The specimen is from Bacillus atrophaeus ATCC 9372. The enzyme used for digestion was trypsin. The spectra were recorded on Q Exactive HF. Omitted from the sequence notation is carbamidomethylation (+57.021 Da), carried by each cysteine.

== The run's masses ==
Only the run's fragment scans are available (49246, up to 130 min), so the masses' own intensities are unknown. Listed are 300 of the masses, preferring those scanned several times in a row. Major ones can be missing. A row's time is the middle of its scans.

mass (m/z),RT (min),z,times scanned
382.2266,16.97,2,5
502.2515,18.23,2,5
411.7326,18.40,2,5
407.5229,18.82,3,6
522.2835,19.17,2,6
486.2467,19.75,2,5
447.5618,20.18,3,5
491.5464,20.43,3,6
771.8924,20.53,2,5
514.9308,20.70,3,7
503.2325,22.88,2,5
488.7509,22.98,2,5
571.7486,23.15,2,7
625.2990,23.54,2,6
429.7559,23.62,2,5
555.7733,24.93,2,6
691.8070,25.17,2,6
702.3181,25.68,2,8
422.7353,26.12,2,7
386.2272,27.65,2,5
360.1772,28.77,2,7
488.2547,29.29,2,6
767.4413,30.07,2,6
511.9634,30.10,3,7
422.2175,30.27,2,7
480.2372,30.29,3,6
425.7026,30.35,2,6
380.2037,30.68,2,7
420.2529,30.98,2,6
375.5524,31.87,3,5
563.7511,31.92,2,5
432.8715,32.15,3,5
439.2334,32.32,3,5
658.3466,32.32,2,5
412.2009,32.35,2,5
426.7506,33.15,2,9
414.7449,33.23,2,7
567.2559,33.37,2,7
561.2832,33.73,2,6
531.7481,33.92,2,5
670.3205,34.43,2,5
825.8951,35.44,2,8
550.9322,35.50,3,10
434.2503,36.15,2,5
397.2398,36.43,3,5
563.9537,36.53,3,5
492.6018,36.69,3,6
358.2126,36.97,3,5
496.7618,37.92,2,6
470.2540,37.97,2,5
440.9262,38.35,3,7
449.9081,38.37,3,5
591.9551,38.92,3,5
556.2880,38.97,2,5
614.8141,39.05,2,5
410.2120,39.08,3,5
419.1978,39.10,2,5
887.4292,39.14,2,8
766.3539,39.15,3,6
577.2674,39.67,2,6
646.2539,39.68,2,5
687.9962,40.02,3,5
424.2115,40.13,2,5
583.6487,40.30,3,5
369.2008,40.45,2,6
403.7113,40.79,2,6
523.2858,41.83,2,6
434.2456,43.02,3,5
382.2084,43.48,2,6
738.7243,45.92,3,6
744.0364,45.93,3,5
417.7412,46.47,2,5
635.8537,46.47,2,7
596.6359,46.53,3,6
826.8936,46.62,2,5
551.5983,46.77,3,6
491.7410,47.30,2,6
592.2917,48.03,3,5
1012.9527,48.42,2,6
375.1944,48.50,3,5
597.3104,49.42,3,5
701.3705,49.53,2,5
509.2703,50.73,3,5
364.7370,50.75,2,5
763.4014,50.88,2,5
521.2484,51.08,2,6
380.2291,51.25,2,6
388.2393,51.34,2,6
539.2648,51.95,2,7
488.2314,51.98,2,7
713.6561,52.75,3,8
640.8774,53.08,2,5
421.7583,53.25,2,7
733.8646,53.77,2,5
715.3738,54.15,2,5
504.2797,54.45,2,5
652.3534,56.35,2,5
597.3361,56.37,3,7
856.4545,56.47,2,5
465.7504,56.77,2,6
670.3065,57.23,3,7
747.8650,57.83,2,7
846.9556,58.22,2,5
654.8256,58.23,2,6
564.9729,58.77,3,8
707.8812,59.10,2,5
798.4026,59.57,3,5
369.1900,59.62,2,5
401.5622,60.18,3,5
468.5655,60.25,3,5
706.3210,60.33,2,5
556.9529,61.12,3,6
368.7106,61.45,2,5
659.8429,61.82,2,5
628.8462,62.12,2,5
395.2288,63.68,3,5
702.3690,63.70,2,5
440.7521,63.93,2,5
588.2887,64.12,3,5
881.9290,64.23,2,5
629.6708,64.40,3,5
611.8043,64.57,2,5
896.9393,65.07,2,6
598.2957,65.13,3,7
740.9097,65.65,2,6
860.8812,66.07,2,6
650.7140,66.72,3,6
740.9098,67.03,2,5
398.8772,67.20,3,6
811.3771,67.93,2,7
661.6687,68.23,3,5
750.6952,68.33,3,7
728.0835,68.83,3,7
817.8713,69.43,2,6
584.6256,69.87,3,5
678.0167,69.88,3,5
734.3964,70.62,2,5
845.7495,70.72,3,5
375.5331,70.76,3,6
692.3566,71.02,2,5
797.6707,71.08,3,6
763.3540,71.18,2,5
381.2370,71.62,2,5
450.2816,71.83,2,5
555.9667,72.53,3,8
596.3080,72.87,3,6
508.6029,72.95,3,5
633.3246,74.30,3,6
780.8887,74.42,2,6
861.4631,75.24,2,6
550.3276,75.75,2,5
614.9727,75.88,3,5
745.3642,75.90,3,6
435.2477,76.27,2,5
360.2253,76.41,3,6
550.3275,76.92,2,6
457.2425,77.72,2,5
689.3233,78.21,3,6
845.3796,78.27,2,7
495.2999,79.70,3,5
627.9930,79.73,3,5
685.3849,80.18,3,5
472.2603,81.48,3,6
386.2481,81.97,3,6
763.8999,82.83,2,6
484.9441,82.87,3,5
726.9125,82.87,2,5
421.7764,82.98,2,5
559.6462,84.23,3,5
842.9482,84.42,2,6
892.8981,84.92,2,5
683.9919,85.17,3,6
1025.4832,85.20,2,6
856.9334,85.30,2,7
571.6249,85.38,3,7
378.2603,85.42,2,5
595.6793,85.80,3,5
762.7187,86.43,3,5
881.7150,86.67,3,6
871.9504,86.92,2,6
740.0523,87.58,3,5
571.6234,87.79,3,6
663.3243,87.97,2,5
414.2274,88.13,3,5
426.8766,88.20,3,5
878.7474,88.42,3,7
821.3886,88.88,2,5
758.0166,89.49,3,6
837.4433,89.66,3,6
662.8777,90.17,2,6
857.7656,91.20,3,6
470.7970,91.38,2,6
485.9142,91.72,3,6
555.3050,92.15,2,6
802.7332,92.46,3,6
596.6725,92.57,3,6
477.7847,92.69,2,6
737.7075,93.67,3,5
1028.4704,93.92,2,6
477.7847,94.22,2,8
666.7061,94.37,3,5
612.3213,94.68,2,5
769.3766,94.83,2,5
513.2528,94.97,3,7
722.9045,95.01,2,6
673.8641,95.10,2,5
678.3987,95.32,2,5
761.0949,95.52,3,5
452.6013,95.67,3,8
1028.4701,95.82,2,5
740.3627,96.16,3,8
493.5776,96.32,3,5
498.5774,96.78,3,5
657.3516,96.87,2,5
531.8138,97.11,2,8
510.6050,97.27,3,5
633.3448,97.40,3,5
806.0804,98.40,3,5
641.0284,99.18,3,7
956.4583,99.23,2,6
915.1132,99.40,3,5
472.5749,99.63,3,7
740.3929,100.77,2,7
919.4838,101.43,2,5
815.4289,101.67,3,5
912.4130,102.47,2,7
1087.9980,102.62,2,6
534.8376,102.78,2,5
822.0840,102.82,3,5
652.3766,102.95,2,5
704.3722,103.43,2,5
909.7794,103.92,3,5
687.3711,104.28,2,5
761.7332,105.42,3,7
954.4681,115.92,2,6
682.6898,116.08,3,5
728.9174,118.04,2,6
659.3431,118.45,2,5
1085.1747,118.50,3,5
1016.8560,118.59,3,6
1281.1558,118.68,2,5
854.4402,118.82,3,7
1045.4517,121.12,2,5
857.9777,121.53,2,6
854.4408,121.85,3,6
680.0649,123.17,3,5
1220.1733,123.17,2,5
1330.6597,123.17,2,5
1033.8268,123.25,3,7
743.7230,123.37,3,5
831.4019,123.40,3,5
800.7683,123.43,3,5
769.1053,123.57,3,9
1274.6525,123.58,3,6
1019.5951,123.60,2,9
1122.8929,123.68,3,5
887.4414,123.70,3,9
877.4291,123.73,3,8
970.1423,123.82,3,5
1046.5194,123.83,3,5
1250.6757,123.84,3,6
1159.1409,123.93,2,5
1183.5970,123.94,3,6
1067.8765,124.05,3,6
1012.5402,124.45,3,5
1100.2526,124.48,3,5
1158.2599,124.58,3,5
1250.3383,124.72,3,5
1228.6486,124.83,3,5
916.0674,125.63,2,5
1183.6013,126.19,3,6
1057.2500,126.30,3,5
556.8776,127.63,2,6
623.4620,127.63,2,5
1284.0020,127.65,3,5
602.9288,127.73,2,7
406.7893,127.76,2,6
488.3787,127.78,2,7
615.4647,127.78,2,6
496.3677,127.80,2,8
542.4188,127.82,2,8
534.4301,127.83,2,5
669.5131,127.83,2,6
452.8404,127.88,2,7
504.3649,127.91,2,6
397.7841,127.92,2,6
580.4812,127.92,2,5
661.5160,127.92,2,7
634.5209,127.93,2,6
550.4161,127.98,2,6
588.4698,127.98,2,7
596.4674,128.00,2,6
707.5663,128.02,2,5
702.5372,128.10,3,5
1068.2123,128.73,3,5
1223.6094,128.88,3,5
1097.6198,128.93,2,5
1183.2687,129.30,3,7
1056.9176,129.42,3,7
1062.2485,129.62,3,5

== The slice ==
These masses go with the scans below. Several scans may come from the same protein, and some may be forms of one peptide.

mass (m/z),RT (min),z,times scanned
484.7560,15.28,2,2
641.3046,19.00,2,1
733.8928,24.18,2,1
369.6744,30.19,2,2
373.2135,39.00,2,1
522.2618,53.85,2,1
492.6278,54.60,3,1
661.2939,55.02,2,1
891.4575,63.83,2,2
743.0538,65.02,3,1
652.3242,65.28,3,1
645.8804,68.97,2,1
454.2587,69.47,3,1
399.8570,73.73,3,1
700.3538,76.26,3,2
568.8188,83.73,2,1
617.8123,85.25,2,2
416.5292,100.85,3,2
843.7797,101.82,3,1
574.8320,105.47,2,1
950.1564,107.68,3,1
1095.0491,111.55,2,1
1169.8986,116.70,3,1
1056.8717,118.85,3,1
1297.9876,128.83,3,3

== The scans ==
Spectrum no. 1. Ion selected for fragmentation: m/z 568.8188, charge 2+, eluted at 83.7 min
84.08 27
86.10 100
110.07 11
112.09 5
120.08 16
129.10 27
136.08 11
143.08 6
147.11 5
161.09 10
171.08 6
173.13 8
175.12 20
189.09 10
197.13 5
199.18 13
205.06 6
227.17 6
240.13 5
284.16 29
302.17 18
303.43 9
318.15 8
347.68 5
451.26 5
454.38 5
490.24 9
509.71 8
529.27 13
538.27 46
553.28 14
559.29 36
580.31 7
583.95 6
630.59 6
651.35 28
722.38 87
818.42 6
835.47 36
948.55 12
Peak annotations: 175.12 = y1 | 580.31 = y4 | 651.35 = y5 | 722.38 = y6 | 835.47 = y7 | 948.55 = y8 | 189.09 = b2 | 302.17 = b3 | 171.08 = b2-H2O | 284.16 = b3-H2O | 161.09 = a2 | 143.08 = internal AA | 199.18 = internal LI-CO | 227.17 = internal LI | 86.10 = immonium L/I | 112.09 = immonium R-NH3 | 136.08 = immonium Y
Candidate: TSLIAAEIYR
Match probability: 99%
Also possible: none in contention
Protein: Stress adaptation protein (BATR1942_20075, A0ABM5M413)

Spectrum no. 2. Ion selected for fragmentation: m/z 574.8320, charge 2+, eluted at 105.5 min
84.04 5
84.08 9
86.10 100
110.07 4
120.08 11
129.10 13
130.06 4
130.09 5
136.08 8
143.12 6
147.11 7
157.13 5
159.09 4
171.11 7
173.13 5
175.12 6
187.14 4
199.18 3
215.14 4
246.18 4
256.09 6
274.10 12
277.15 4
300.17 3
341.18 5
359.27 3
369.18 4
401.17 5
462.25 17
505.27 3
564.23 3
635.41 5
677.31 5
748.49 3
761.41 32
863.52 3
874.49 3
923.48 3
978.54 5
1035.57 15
Peak annotations: 147.11 = y1 | 246.18 = y2 | 359.27 = y3 | 635.41 = y5 | 748.49 = y6 | 863.52 = y7 | 978.54 = y8 | 1035.57 = y9 | 171.11 = b2 | 401.17 = b4 | 677.31 = b6 | 129.10 = y1-H2O | 130.09 = y1-NH3 | 143.12 = a2 | 277.15 = internal LY | 84.08 = immonium K-NH3 | 86.10 = immonium L/I | 136.08 = immonium Y
Candidate: IGDDLYLIVK
Match probability: 99%
Also possible: none in contention
Protein: Uncharacterized protein (BATR1942_09295, A0ABM5LYJ8)
Probable co-eluting peptide: GDTIWLGVMR, 2+, precursor 574.30. Ions: 175.12 = y1 | 274.10 = b3 | 462.25 = y4 | 761.41 = y6 | 874.49 = y7

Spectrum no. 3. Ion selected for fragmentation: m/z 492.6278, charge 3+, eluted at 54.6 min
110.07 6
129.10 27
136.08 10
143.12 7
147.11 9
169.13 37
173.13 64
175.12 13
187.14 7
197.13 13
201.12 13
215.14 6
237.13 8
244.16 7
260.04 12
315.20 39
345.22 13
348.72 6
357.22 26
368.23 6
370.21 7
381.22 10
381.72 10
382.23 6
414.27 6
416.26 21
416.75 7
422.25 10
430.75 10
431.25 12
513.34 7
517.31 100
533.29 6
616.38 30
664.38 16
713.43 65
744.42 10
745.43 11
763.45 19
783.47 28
Peak annotations: 175.12 = y1 | 345.22 = y3 | 416.26 = y4 | 517.31 = y5 | 616.38 = y6 | 713.43 = y7 | 357.22 = y7++ | 422.25 = b4 | 664.38 = b6 | 763.45 = b7 | 382.23 = b7++ | 430.75 = b8++ | 169.13 = internal VP-CO | 173.13 = internal VT-CO | 197.13 = internal VP | 201.12 = internal VT | 237.13 = internal HV | 110.07 = immonium H
Candidate: GKHVLEVPVTAGIR
Match probability: 99%
Also possible: none in contention
Protein: PTS fructose transporter subunit IIA (BATR1942_04965, A0ABM5LVH5)

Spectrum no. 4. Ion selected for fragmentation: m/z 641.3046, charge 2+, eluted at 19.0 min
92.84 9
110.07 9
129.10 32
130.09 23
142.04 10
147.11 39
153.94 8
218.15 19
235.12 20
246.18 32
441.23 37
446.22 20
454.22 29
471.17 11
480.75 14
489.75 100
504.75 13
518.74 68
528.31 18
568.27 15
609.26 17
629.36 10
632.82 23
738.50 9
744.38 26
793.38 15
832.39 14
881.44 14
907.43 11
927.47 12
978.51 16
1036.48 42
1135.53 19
Peak annotations: 147.11 = y1 | 218.15 = y2 | 528.31 = y5 | 629.36 = y6 | 744.38 = y7 | 881.44 = y8 | 441.23 = y8++ | 978.51 = y9 | 489.75 = y9++ | 129.10 = y1-H2O | 130.09 = y1-NH3 | 480.75 = y9-H2O++ | 235.12 = internal PH | 110.07 = immonium H
Candidate: TSDPHDTPNVAK
Match probability: 99%
Also possible: none in contention
Protein: Cell division protein FtsX (BATR1942_15515, A0ABN3ZID1)

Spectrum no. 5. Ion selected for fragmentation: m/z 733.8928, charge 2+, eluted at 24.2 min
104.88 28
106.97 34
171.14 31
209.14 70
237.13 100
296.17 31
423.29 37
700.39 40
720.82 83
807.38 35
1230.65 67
Peak annotations: 700.39 = y7 | 1230.65 = y11 | 237.13 = b2 | 209.14 = a2
Candidate: HVLCEKPLASNAK
Match probability: 60%
Also possible: something else (prob. 40%)
Protein: Enzyme involved in biofilm formation (BATR1942_13405, A0ABM5M0D0), if the peptide is right

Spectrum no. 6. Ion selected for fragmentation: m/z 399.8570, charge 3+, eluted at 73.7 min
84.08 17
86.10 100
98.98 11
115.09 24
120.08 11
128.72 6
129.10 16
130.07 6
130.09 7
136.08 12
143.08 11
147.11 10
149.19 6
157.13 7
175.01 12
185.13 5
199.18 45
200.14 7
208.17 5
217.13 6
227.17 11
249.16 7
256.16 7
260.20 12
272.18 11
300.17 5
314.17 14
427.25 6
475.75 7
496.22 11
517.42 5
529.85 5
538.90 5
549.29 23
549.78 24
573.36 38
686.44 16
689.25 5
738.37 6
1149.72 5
Peak annotations: none made
Candidate: no reliable match

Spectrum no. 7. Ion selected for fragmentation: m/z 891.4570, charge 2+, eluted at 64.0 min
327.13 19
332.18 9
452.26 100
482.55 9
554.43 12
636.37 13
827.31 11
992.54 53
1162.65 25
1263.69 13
Peak annotations: 452.26 = y4 | 636.37 = y6 | 992.54 = y10 | 1162.65 = y12 | 1263.69 = y13 | 327.13 = b3-H2O
Candidate: ESQSSTGIGEGIAIPHAK
Match probability: 90%
Also possible: none in contention
Protein: PTS fructose transporter subunit IIA (BATR1942_04965, A0ABM5LVH5)

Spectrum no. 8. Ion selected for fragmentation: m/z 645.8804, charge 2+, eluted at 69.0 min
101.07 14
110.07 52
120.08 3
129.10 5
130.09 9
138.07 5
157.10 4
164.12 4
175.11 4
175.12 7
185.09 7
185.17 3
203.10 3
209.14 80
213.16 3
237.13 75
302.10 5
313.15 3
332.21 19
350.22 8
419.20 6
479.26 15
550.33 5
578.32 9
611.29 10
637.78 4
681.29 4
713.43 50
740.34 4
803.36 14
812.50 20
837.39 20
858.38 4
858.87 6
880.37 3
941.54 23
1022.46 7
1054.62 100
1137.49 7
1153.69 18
Relative to scan 3, the neutral mass is about 185.12 Da lighter. The peaks in common include scan 3's y1 and y7. Shifted by that mass: scan 3's b4 to 237.13 (b2 here), b6 to 479.26 (b4 here), b7 to 578.32 (b5 here).
Peak annotations: 175.12 = y1 | 713.43 = y7 | 812.50 = y8 | 941.54 = y9 | 1054.62 = y10 | 1153.69 = y11 | 237.13 = b2 | 350.22 = b3 | 479.26 = b4 | 578.32 = b5 | 332.21 = b3-H2O | 209.14 = a2 | 550.33 = a5 | 185.17 = internal VL-CO | 213.16 = internal VL | 110.07 = immonium H
Candidate: HVLEVPVTAGIR
Match probability: 99%
Also possible: none in contention
Protein: PTS fructose transporter subunit IIA (BATR1942_04965, A0ABM5LVH5)
Probable co-eluting peptide: TTQPFSHDNAPESYWR, 3+, precursor 645.96. Ions: 203.10 = b2 | 611.29 = y4 | 740.34 = y5 | 837.39 = y6 | 1022.46 = y8 | 1137.49 = y9

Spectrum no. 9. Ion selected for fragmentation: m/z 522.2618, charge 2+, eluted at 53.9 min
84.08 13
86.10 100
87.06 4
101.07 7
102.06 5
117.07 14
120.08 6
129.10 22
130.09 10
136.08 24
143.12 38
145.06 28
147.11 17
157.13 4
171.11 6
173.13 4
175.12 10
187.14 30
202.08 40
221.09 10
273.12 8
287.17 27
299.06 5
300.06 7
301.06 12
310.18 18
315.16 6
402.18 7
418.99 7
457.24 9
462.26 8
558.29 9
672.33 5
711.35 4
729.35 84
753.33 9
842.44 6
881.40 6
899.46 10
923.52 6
Peak annotations: 147.11 = y1 | 310.18 = y2 | 457.24 = y3 | 558.29 = y4 | 672.33 = y5 | 729.35 = y6 | 842.44 = y7 | 899.46 = y8 | 145.06 = b2 | 202.08 = b3 | 315.16 = b4 | 129.10 = y1-H2O | 130.09 = y1-NH3 | 711.35 = y6-H2O | 117.07 = a2 | 287.17 = a4 | 143.12 = internal GI-CO | 171.11 = internal GI | 273.12 = internal GNT | 84.08 = immonium K-NH3 | 86.10 = immonium L/I | 87.06 = immonium N | 120.08 = immonium F | 136.08 = immonium Y
Candidate: SGGIGNTFYK
Match probability: 99%
Also possible: none in contention
Protein: PTS fructose transporter subunit IIA (BATR1942_04965, A0ABM5LVH5)

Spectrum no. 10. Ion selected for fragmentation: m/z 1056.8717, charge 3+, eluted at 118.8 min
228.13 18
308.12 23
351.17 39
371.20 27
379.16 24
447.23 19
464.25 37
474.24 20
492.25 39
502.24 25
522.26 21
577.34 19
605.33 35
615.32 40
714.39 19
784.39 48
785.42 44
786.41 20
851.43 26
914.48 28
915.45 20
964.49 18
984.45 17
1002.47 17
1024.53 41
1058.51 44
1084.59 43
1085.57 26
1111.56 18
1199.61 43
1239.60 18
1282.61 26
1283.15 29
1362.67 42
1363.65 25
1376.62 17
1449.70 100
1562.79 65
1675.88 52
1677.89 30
Peak annotations: 371.20 = y3 | 502.24 = y4 | 615.32 = y5 | 714.39 = y6 | 914.48 = y8 | 1084.59 = y10 | 1199.61 = y11 | 1362.67 = y12 | 1449.70 = y13 | 1562.79 = y14 | 1675.88 = y15 | 1282.61 = y25++ | 379.16 = b4 | 492.25 = b5 | 605.33 = b6 | 474.24 = b5-H2O | 1376.62 = b15-H2O | 351.17 = a4 | 464.25 = a5 | 577.34 = a6 | 308.12 = internal SGY
Candidate: ASGYLLSSGVDGEGTVILSYDGLEAVLMHSK
Match probability: 90%
Also possible: none in contention
Protein: Enzyme involved in biofilm formation (BATR1942_13405, A0ABM5M0D0)

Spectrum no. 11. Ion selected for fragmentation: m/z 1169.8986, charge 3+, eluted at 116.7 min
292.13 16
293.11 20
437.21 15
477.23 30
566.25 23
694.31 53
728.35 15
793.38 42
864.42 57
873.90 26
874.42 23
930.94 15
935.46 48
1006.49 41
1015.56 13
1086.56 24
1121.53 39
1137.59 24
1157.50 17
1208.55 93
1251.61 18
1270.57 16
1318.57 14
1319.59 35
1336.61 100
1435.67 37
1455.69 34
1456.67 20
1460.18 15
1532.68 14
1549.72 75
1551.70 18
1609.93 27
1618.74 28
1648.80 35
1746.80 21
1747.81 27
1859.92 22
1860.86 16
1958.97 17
Peak annotations: 437.21 = y3 | 566.25 = y4 | 694.31 = y5 | 793.38 = y6 | 864.42 = y7 | 935.46 = y8 | 1006.49 = y9 | 1121.53 = y10 | 1208.55 = y11 | 1336.61 = y12 | 1435.67 = y13 | 1549.72 = y14 | 1648.80 = y15 | 477.23 = b4 | 1251.61 = b10 | 1455.69 = b12 | 728.35 = b12++ | 1618.74 = b13 | 1746.80 = b14 | 873.90 = b14++ | 1859.92 = b15 | 1958.97 = b16 | 1319.59 = y12-NH3 | 1532.68 = y14-NH3 | 292.13 = internal YQ | 293.11 = internal YE | 1747.81 = b14 13C
Candidate: LAYEINDFREGFYQIVNVQSDAAAVQEFDR
Match probability: 99%
Also possible: none in contention
Protein: Small ribosomal subunit protein bS6 (rpsF, A0ABM5M320)

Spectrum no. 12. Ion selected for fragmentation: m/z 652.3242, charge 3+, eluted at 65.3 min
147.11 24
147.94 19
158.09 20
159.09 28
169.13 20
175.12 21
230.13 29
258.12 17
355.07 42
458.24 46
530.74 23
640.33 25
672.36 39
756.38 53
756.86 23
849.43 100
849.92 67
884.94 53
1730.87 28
Peak annotations: 175.12 = y1 | 458.24 = y4 | 672.36 = y6 | 756.38 = y14++ | 849.43 = y16++ | 884.94 = y17++ | 258.12 = b2 | 158.09 = y1-NH3 | 230.13 = a2 | 159.09 = immonium W
Candidate: WASVPRDPSTGETLPEGR
Match probability: 90%
Also possible: none in contention
Protein: Uncharacterized protein (BATR1942_06335, A0ABM5LWX4)

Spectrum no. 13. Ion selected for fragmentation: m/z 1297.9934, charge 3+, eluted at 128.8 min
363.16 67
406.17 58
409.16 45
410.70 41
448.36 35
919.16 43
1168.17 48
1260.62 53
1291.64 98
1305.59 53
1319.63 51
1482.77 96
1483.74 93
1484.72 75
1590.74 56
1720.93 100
Peak annotations: none made
Candidate: unknown

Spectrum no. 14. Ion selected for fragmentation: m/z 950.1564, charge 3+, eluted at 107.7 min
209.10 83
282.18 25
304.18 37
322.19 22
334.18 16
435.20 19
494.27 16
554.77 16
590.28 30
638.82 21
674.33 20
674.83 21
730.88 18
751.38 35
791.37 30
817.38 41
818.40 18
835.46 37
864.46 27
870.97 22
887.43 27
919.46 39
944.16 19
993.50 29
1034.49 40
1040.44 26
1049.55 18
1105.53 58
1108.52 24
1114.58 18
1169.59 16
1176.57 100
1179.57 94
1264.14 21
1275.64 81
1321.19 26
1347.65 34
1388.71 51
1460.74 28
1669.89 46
Peak annotations: 435.20 = y3 | 791.37 = y6 | 919.46 = y7 | 1034.49 = y8 | 1105.53 = y9 | 1176.57 = y10 | 1275.64 = y11 | 1388.71 = y12 | 1669.89 = y15 | 835.46 = y15++ | 870.97 = y16++ | 1049.55 = y19++ | 1264.14 = y23++ | 209.10 = b2 | 322.19 = b3 | 494.27 = b5 | 751.38 = b7 | 864.46 = b8 | 993.50 = b9 | 1108.52 = b10 | 554.77 = b10++ | 1179.57 = b11 | 590.28 = b11++ | 638.82 = b12++ | 1347.65 = b13 | 674.33 = b13++ | 1460.74 = b14 | 730.88 = b14++ | 1169.59 = y21-NH3++ | 304.18 = b3-H2O | 944.16 = prec-H2O+++ | 282.18 = internal PAI | 674.83 = b13++ 13C
Candidate: HALTAQEIEDAPAIIVAADKQVEMER
Match probability: 99%
Also possible: none in contention
Protein: PTS fructose transporter subunit IIA (BATR1942_04965, A0ABM5LVH5)

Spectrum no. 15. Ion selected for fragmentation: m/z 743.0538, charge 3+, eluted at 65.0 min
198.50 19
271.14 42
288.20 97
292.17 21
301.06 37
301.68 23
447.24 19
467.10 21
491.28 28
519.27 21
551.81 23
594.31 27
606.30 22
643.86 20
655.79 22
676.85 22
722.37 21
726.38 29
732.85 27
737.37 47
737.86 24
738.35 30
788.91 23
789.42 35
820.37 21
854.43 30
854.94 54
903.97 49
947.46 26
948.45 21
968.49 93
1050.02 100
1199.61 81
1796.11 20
Peak annotations: 491.28 = y4 | 606.30 = y5 | 594.31 = y10++ | 788.91 = y13++ | 854.43 = y14++ | 903.97 = y15++ | 968.49 = y16++ | 1050.02 = y17++ | 292.17 = b2 | 737.37 = prec-NH3+++ | 854.94 = y14++ 13C
Candidate: KYEVMYIIRPNVDDESKK
Match probability: 90%
Also possible: none in contention
Protein: Small ribosomal subunit protein bS6 (rpsF, A0ABM5M320)

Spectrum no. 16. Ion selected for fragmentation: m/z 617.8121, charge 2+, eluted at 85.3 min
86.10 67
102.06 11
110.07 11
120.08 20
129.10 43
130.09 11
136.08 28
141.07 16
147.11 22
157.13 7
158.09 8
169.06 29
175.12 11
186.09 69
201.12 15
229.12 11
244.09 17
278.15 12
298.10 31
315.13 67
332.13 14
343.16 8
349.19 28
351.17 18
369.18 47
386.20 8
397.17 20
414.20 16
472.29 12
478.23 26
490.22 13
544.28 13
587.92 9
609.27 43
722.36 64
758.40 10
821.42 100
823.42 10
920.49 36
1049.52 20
Peak annotations: 147.11 = y1 | 278.15 = y2 | 349.19 = y3 | 478.23 = y4 | 609.27 = y5 | 722.36 = y6 | 821.42 = y7 | 920.49 = y8 | 1049.52 = y9 | 186.09 = b2 | 315.13 = b3 | 414.20 = b4 | 129.10 = y1-H2O | 130.09 = y1-NH3 | 169.06 = b2-NH3 | 298.10 = b3-NH3 | 397.17 = b4-NH3 | 158.09 = a2 | 386.20 = a4 | 201.12 = internal EV-CO | 229.12 = internal EV | 244.09 = internal NE | 332.13 = internal MEA | 343.16 = internal NEV | 86.10 = immonium L/I | 102.06 = immonium E
Candidate: ANEVVLMEAMK
Match probability: 99%
Also possible: none in contention
Protein: Enzyme involved in biofilm formation (BATR1942_13405, A0ABM5M0D0)

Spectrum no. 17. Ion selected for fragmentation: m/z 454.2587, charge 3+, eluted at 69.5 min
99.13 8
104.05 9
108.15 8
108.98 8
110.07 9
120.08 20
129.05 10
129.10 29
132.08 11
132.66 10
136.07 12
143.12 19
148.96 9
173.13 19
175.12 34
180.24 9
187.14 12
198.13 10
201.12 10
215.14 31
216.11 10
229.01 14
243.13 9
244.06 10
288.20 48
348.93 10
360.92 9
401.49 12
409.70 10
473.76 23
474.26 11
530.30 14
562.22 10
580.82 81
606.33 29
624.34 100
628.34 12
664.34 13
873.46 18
Peak annotations: 175.12 = y1 | 288.20 = y2 | 473.76 = y7++ | 530.30 = y8++ | 580.82 = y9++ | 624.34 = y10++ | 201.12 = b2 | 173.13 = a2 | 187.14 = internal TL-CO | 215.14 = internal TL | 243.13 = internal EI | 104.05 = immonium M
Candidate: LSTLLMREEIR
Match probability: 99%
Also possible: none in contention
Protein: PTS fructose transporter subunit IIA (BATR1942_04965, A0ABM5LVH5)

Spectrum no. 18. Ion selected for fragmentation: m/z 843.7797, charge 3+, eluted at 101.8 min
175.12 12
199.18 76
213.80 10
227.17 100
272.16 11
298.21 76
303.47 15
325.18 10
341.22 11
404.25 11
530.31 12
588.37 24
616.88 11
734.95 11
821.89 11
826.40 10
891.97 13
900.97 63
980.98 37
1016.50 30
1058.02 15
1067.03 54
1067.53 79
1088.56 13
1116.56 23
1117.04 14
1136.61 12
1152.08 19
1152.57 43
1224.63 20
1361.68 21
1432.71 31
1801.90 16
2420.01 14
Peak annotations: 404.25 = y3 | 588.37 = y5 | 1224.63 = y11 | 1361.68 = y12 | 1432.71 = y13 | 900.97 = y17++ | 980.98 = y18++ | 1016.50 = y19++ | 1067.03 = y20++ | 1116.56 = y21++ | 1152.08 = y22++ | 227.17 = b2 | 298.21 = b3 | 891.97 = y17-H2O++ | 1058.02 = y20-H2O++ | 199.18 = a2 | 272.16 = internal AVT | 1067.53 = y20++ 13C
Candidate: ILAVTACPTGIAHTFMAADALKEK
Match probability: 90%
Also possible: none in contention
Protein: PTS fructose transporter subunit IIA (BATR1942_04965, A0ABM5LVH5)

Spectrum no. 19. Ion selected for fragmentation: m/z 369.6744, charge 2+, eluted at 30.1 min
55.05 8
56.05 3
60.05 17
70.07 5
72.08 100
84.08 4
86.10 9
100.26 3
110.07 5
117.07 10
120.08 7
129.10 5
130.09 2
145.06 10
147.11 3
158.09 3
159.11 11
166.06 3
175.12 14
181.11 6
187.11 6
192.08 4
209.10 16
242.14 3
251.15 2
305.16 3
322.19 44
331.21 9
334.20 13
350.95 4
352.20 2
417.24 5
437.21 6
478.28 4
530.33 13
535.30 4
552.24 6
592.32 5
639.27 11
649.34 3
Peak annotations: none made
Candidate: no peptide assigned

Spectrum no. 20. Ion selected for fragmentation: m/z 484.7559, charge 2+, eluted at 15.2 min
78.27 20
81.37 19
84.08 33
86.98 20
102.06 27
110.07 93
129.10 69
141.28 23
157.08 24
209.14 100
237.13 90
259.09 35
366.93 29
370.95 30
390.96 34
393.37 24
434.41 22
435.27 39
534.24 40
Peak annotations: 534.24 = y4 | 237.13 = b2 | 435.27 = b4 | 259.09 = y2-H2O | 209.14 = a2 | 84.08 = immonium K-NH3 | 102.06 = immonium E | 110.07 = immonium H
Candidate: HVVVKEEE
Match probability: 90%
Also possible: none in contention
Protein: Small ribosomal subunit protein bS6 (rpsF, A0ABM5M320)

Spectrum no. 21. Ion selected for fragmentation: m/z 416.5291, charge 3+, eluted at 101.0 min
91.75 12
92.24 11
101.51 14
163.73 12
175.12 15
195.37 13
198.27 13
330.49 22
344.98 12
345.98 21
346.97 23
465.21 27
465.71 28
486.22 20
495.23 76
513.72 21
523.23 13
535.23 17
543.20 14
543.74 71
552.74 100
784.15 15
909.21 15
Peak annotations: none made
Candidate: unknown

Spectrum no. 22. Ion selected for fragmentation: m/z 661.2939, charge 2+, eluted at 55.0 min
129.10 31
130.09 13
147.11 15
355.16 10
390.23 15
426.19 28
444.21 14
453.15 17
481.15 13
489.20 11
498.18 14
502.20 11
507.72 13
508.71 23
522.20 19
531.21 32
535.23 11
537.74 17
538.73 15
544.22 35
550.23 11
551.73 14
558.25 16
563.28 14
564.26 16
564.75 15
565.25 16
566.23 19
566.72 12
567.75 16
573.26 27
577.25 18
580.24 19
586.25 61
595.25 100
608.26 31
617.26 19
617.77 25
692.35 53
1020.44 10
Peak annotations: none made
Candidate: unassigned

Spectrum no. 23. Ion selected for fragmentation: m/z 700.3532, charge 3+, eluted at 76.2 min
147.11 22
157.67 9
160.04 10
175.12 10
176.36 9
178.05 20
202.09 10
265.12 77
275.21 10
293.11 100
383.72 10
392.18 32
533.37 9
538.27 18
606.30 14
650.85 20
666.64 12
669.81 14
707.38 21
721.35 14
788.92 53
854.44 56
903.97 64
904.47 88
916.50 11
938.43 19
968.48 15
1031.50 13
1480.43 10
Against scan 15, the neutral mass is about 128.10 Da lighter. Shared peaks include scan 15's y5, y13++, y14++, y15++ and y16++.
Peak annotations: 147.11 = y1 | 275.21 = y2 | 606.30 = y5 | 1031.50 = y9 | 650.85 = y11++ | 707.38 = y12++ | 788.92 = y13++ | 854.44 = y14++ | 903.97 = y15++ | 968.48 = y16++ | 293.11 = b2 | 392.18 = b3 | 265.12 = a2 | 904.47 = y15++ 13C
Candidate: YEVMYIIRPNVDDESKK
Match probability: 99%
Also possible: none in contention
Protein: Small ribosomal subunit protein bS6 (rpsF, A0ABM5M320)

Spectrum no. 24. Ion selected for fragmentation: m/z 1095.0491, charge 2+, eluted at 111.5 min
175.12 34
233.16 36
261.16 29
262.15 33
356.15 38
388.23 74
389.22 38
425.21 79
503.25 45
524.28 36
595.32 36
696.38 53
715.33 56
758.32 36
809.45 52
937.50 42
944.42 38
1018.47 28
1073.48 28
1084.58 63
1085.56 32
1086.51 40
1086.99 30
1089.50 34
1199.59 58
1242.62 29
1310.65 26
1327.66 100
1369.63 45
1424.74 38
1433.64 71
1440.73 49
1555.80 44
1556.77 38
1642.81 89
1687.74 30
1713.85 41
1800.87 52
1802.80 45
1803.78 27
Peak annotations: 175.12 = y1 | 262.15 = y2 | 425.21 = y3 | 524.28 = y4 | 595.32 = y5 | 696.38 = y6 | 809.45 = y7 | 937.50 = y8 | 1084.58 = y9 | 1199.59 = y10 | 1327.66 = y11 | 1440.73 = y12 | 1555.80 = y13 | 1642.81 = y14 | 1713.85 = y15 | 1800.87 = y16 | 261.16 = b2 | 389.22 = b3 | 1310.65 = y11-NH3 | 233.16 = a2
Candidate: FLQSASDIQDFQLTAVYSR
Match probability: 99%
Also possible: none in contention
Protein: Enzyme involved in biofilm formation (BATR1942_13405, A0ABM5M0D0)

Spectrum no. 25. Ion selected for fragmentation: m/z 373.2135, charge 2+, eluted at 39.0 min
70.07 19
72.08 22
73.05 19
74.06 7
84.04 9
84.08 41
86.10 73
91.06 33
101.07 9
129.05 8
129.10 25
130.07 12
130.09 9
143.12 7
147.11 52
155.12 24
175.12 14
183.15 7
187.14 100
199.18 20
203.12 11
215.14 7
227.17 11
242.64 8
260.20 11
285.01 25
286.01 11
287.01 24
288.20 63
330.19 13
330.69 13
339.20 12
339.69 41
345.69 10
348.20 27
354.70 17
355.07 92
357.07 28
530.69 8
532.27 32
Peak annotations: 147.11 = y1 | 260.20 = y2 | 129.10 = y1-H2O | 130.09 = y1-NH3 | 72.08 = immonium V | 84.04 = immonium Q-NH3 | 84.08 = immonium K-NH3 | 86.10 = immonium L/I | 101.07 = immonium Q
Candidate: SVQNGLK
Match probability: 30%
Also possible: something else (prob. 70%)
Protein: Exported lipase/acylhydrolase (Lipoprotein) (BATR1942_08720, A0ABN3ZB53), if the peptide is right

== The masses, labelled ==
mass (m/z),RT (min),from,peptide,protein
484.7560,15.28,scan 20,HVVVKEEE,rpsF
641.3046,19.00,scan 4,TSDPHDTPNVAK,Cell division protein FtsX (A0ABN3ZID1)
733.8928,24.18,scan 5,HVLCEKPLASNAK (uncertain),"Enzyme involved in biofilm formation (A0ABM5M0D0), if the peptide is right"
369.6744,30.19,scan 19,unknown,-
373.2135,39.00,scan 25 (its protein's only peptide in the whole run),SVQNGLK (only a guess),"Exported lipase/acylhydrolase (Lipoprotein) (A0ABN3ZB53), if the peptide is right (rests on one peptide)"
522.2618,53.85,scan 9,SGGIGNTFYK,PTS fructose transporter subunit IIA (A0ABM5LVH5)
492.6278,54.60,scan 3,GKHVLEVPVTAGIR,PTS fructose transporter subunit IIA (A0ABM5LVH5)
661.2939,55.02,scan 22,unknown,-
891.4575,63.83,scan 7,ESQSSTGIGEGIAIPHAK,PTS fructose transporter subunit IIA (A0ABM5LVH5)
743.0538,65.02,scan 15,KYEVMYIIRPNVDDESKK,rpsF
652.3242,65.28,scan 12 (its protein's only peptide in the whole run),WASVPRDPSTGETLPEGR,Uncharacterized protein (A0ABM5LWX4) (rests on one peptide)
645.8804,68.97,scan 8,HVLEVPVTAGIR,PTS fructose transporter subunit IIA (A0ABM5LVH5)
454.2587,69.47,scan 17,LSTLLMREEIR,PTS fructose transporter subunit IIA (A0ABM5LVH5)
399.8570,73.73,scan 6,unknown,-
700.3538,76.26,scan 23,YEVMYIIRPNVDDESKK,rpsF
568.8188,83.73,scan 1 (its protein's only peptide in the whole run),TSLIAAEIYR,Stress adaptation protein (A0ABM5M413) (rests on one peptide)
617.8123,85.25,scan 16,ANEVVLMEAMK,Enzyme involved in biofilm formation (A0ABM5M0D0)
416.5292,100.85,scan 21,unknown,-
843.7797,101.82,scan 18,ILAVTACPTGIAHTFMAADALKEK,PTS fructose transporter subunit IIA (A0ABM5LVH5)
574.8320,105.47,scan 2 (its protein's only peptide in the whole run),IGDDLYLIVK,Uncharacterized protein (A0ABM5LYJ8) (rests on one peptide)
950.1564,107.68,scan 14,HALTAQEIEDAPAIIVAADKQVEMER,PTS fructose transporter subunit IIA (A0ABM5LVH5)
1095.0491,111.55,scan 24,FLQSASDIQDFQLTAVYSR,Enzyme involved in biofilm formation (A0ABM5M0D0)
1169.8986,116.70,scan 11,LAYEINDFREGFYQIVNVQSDAAAVQEFDR,rpsF
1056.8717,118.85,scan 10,ASGYLLSSGVDGEGTVILSYDGLEAVLMHSK,Enzyme involved in biofilm formation (A0ABM5M0D0)
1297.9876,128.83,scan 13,unknown,-

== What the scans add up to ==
- Scans 3, 7, 8, 9, 14, 17 and 18: 7 peptides of PTS fructose transporter subunit IIA (BATR1942_04965, A0ABM5LVH5). These scans cover residues 52-69, 120-130, 171-194, 214-239, 242-255 and 292-301 of its 633 residues.
- Scans 10, 16 and 24: 3 peptides of Enzyme involved in biofilm formation (BATR1942_13405, A0ABM5M0D0). These scans cover residues 16-34, 112-122 and 200-230 of its 327 residues. Scan 5 may belong here too.
- Scans 11, 15, 20 and 23: 4 peptides of Small ribosomal subunit protein bS6 (rpsF, A0ABM5M320). These scans cover residues 3-20, 48-77 and 88-95 of its 95 residues.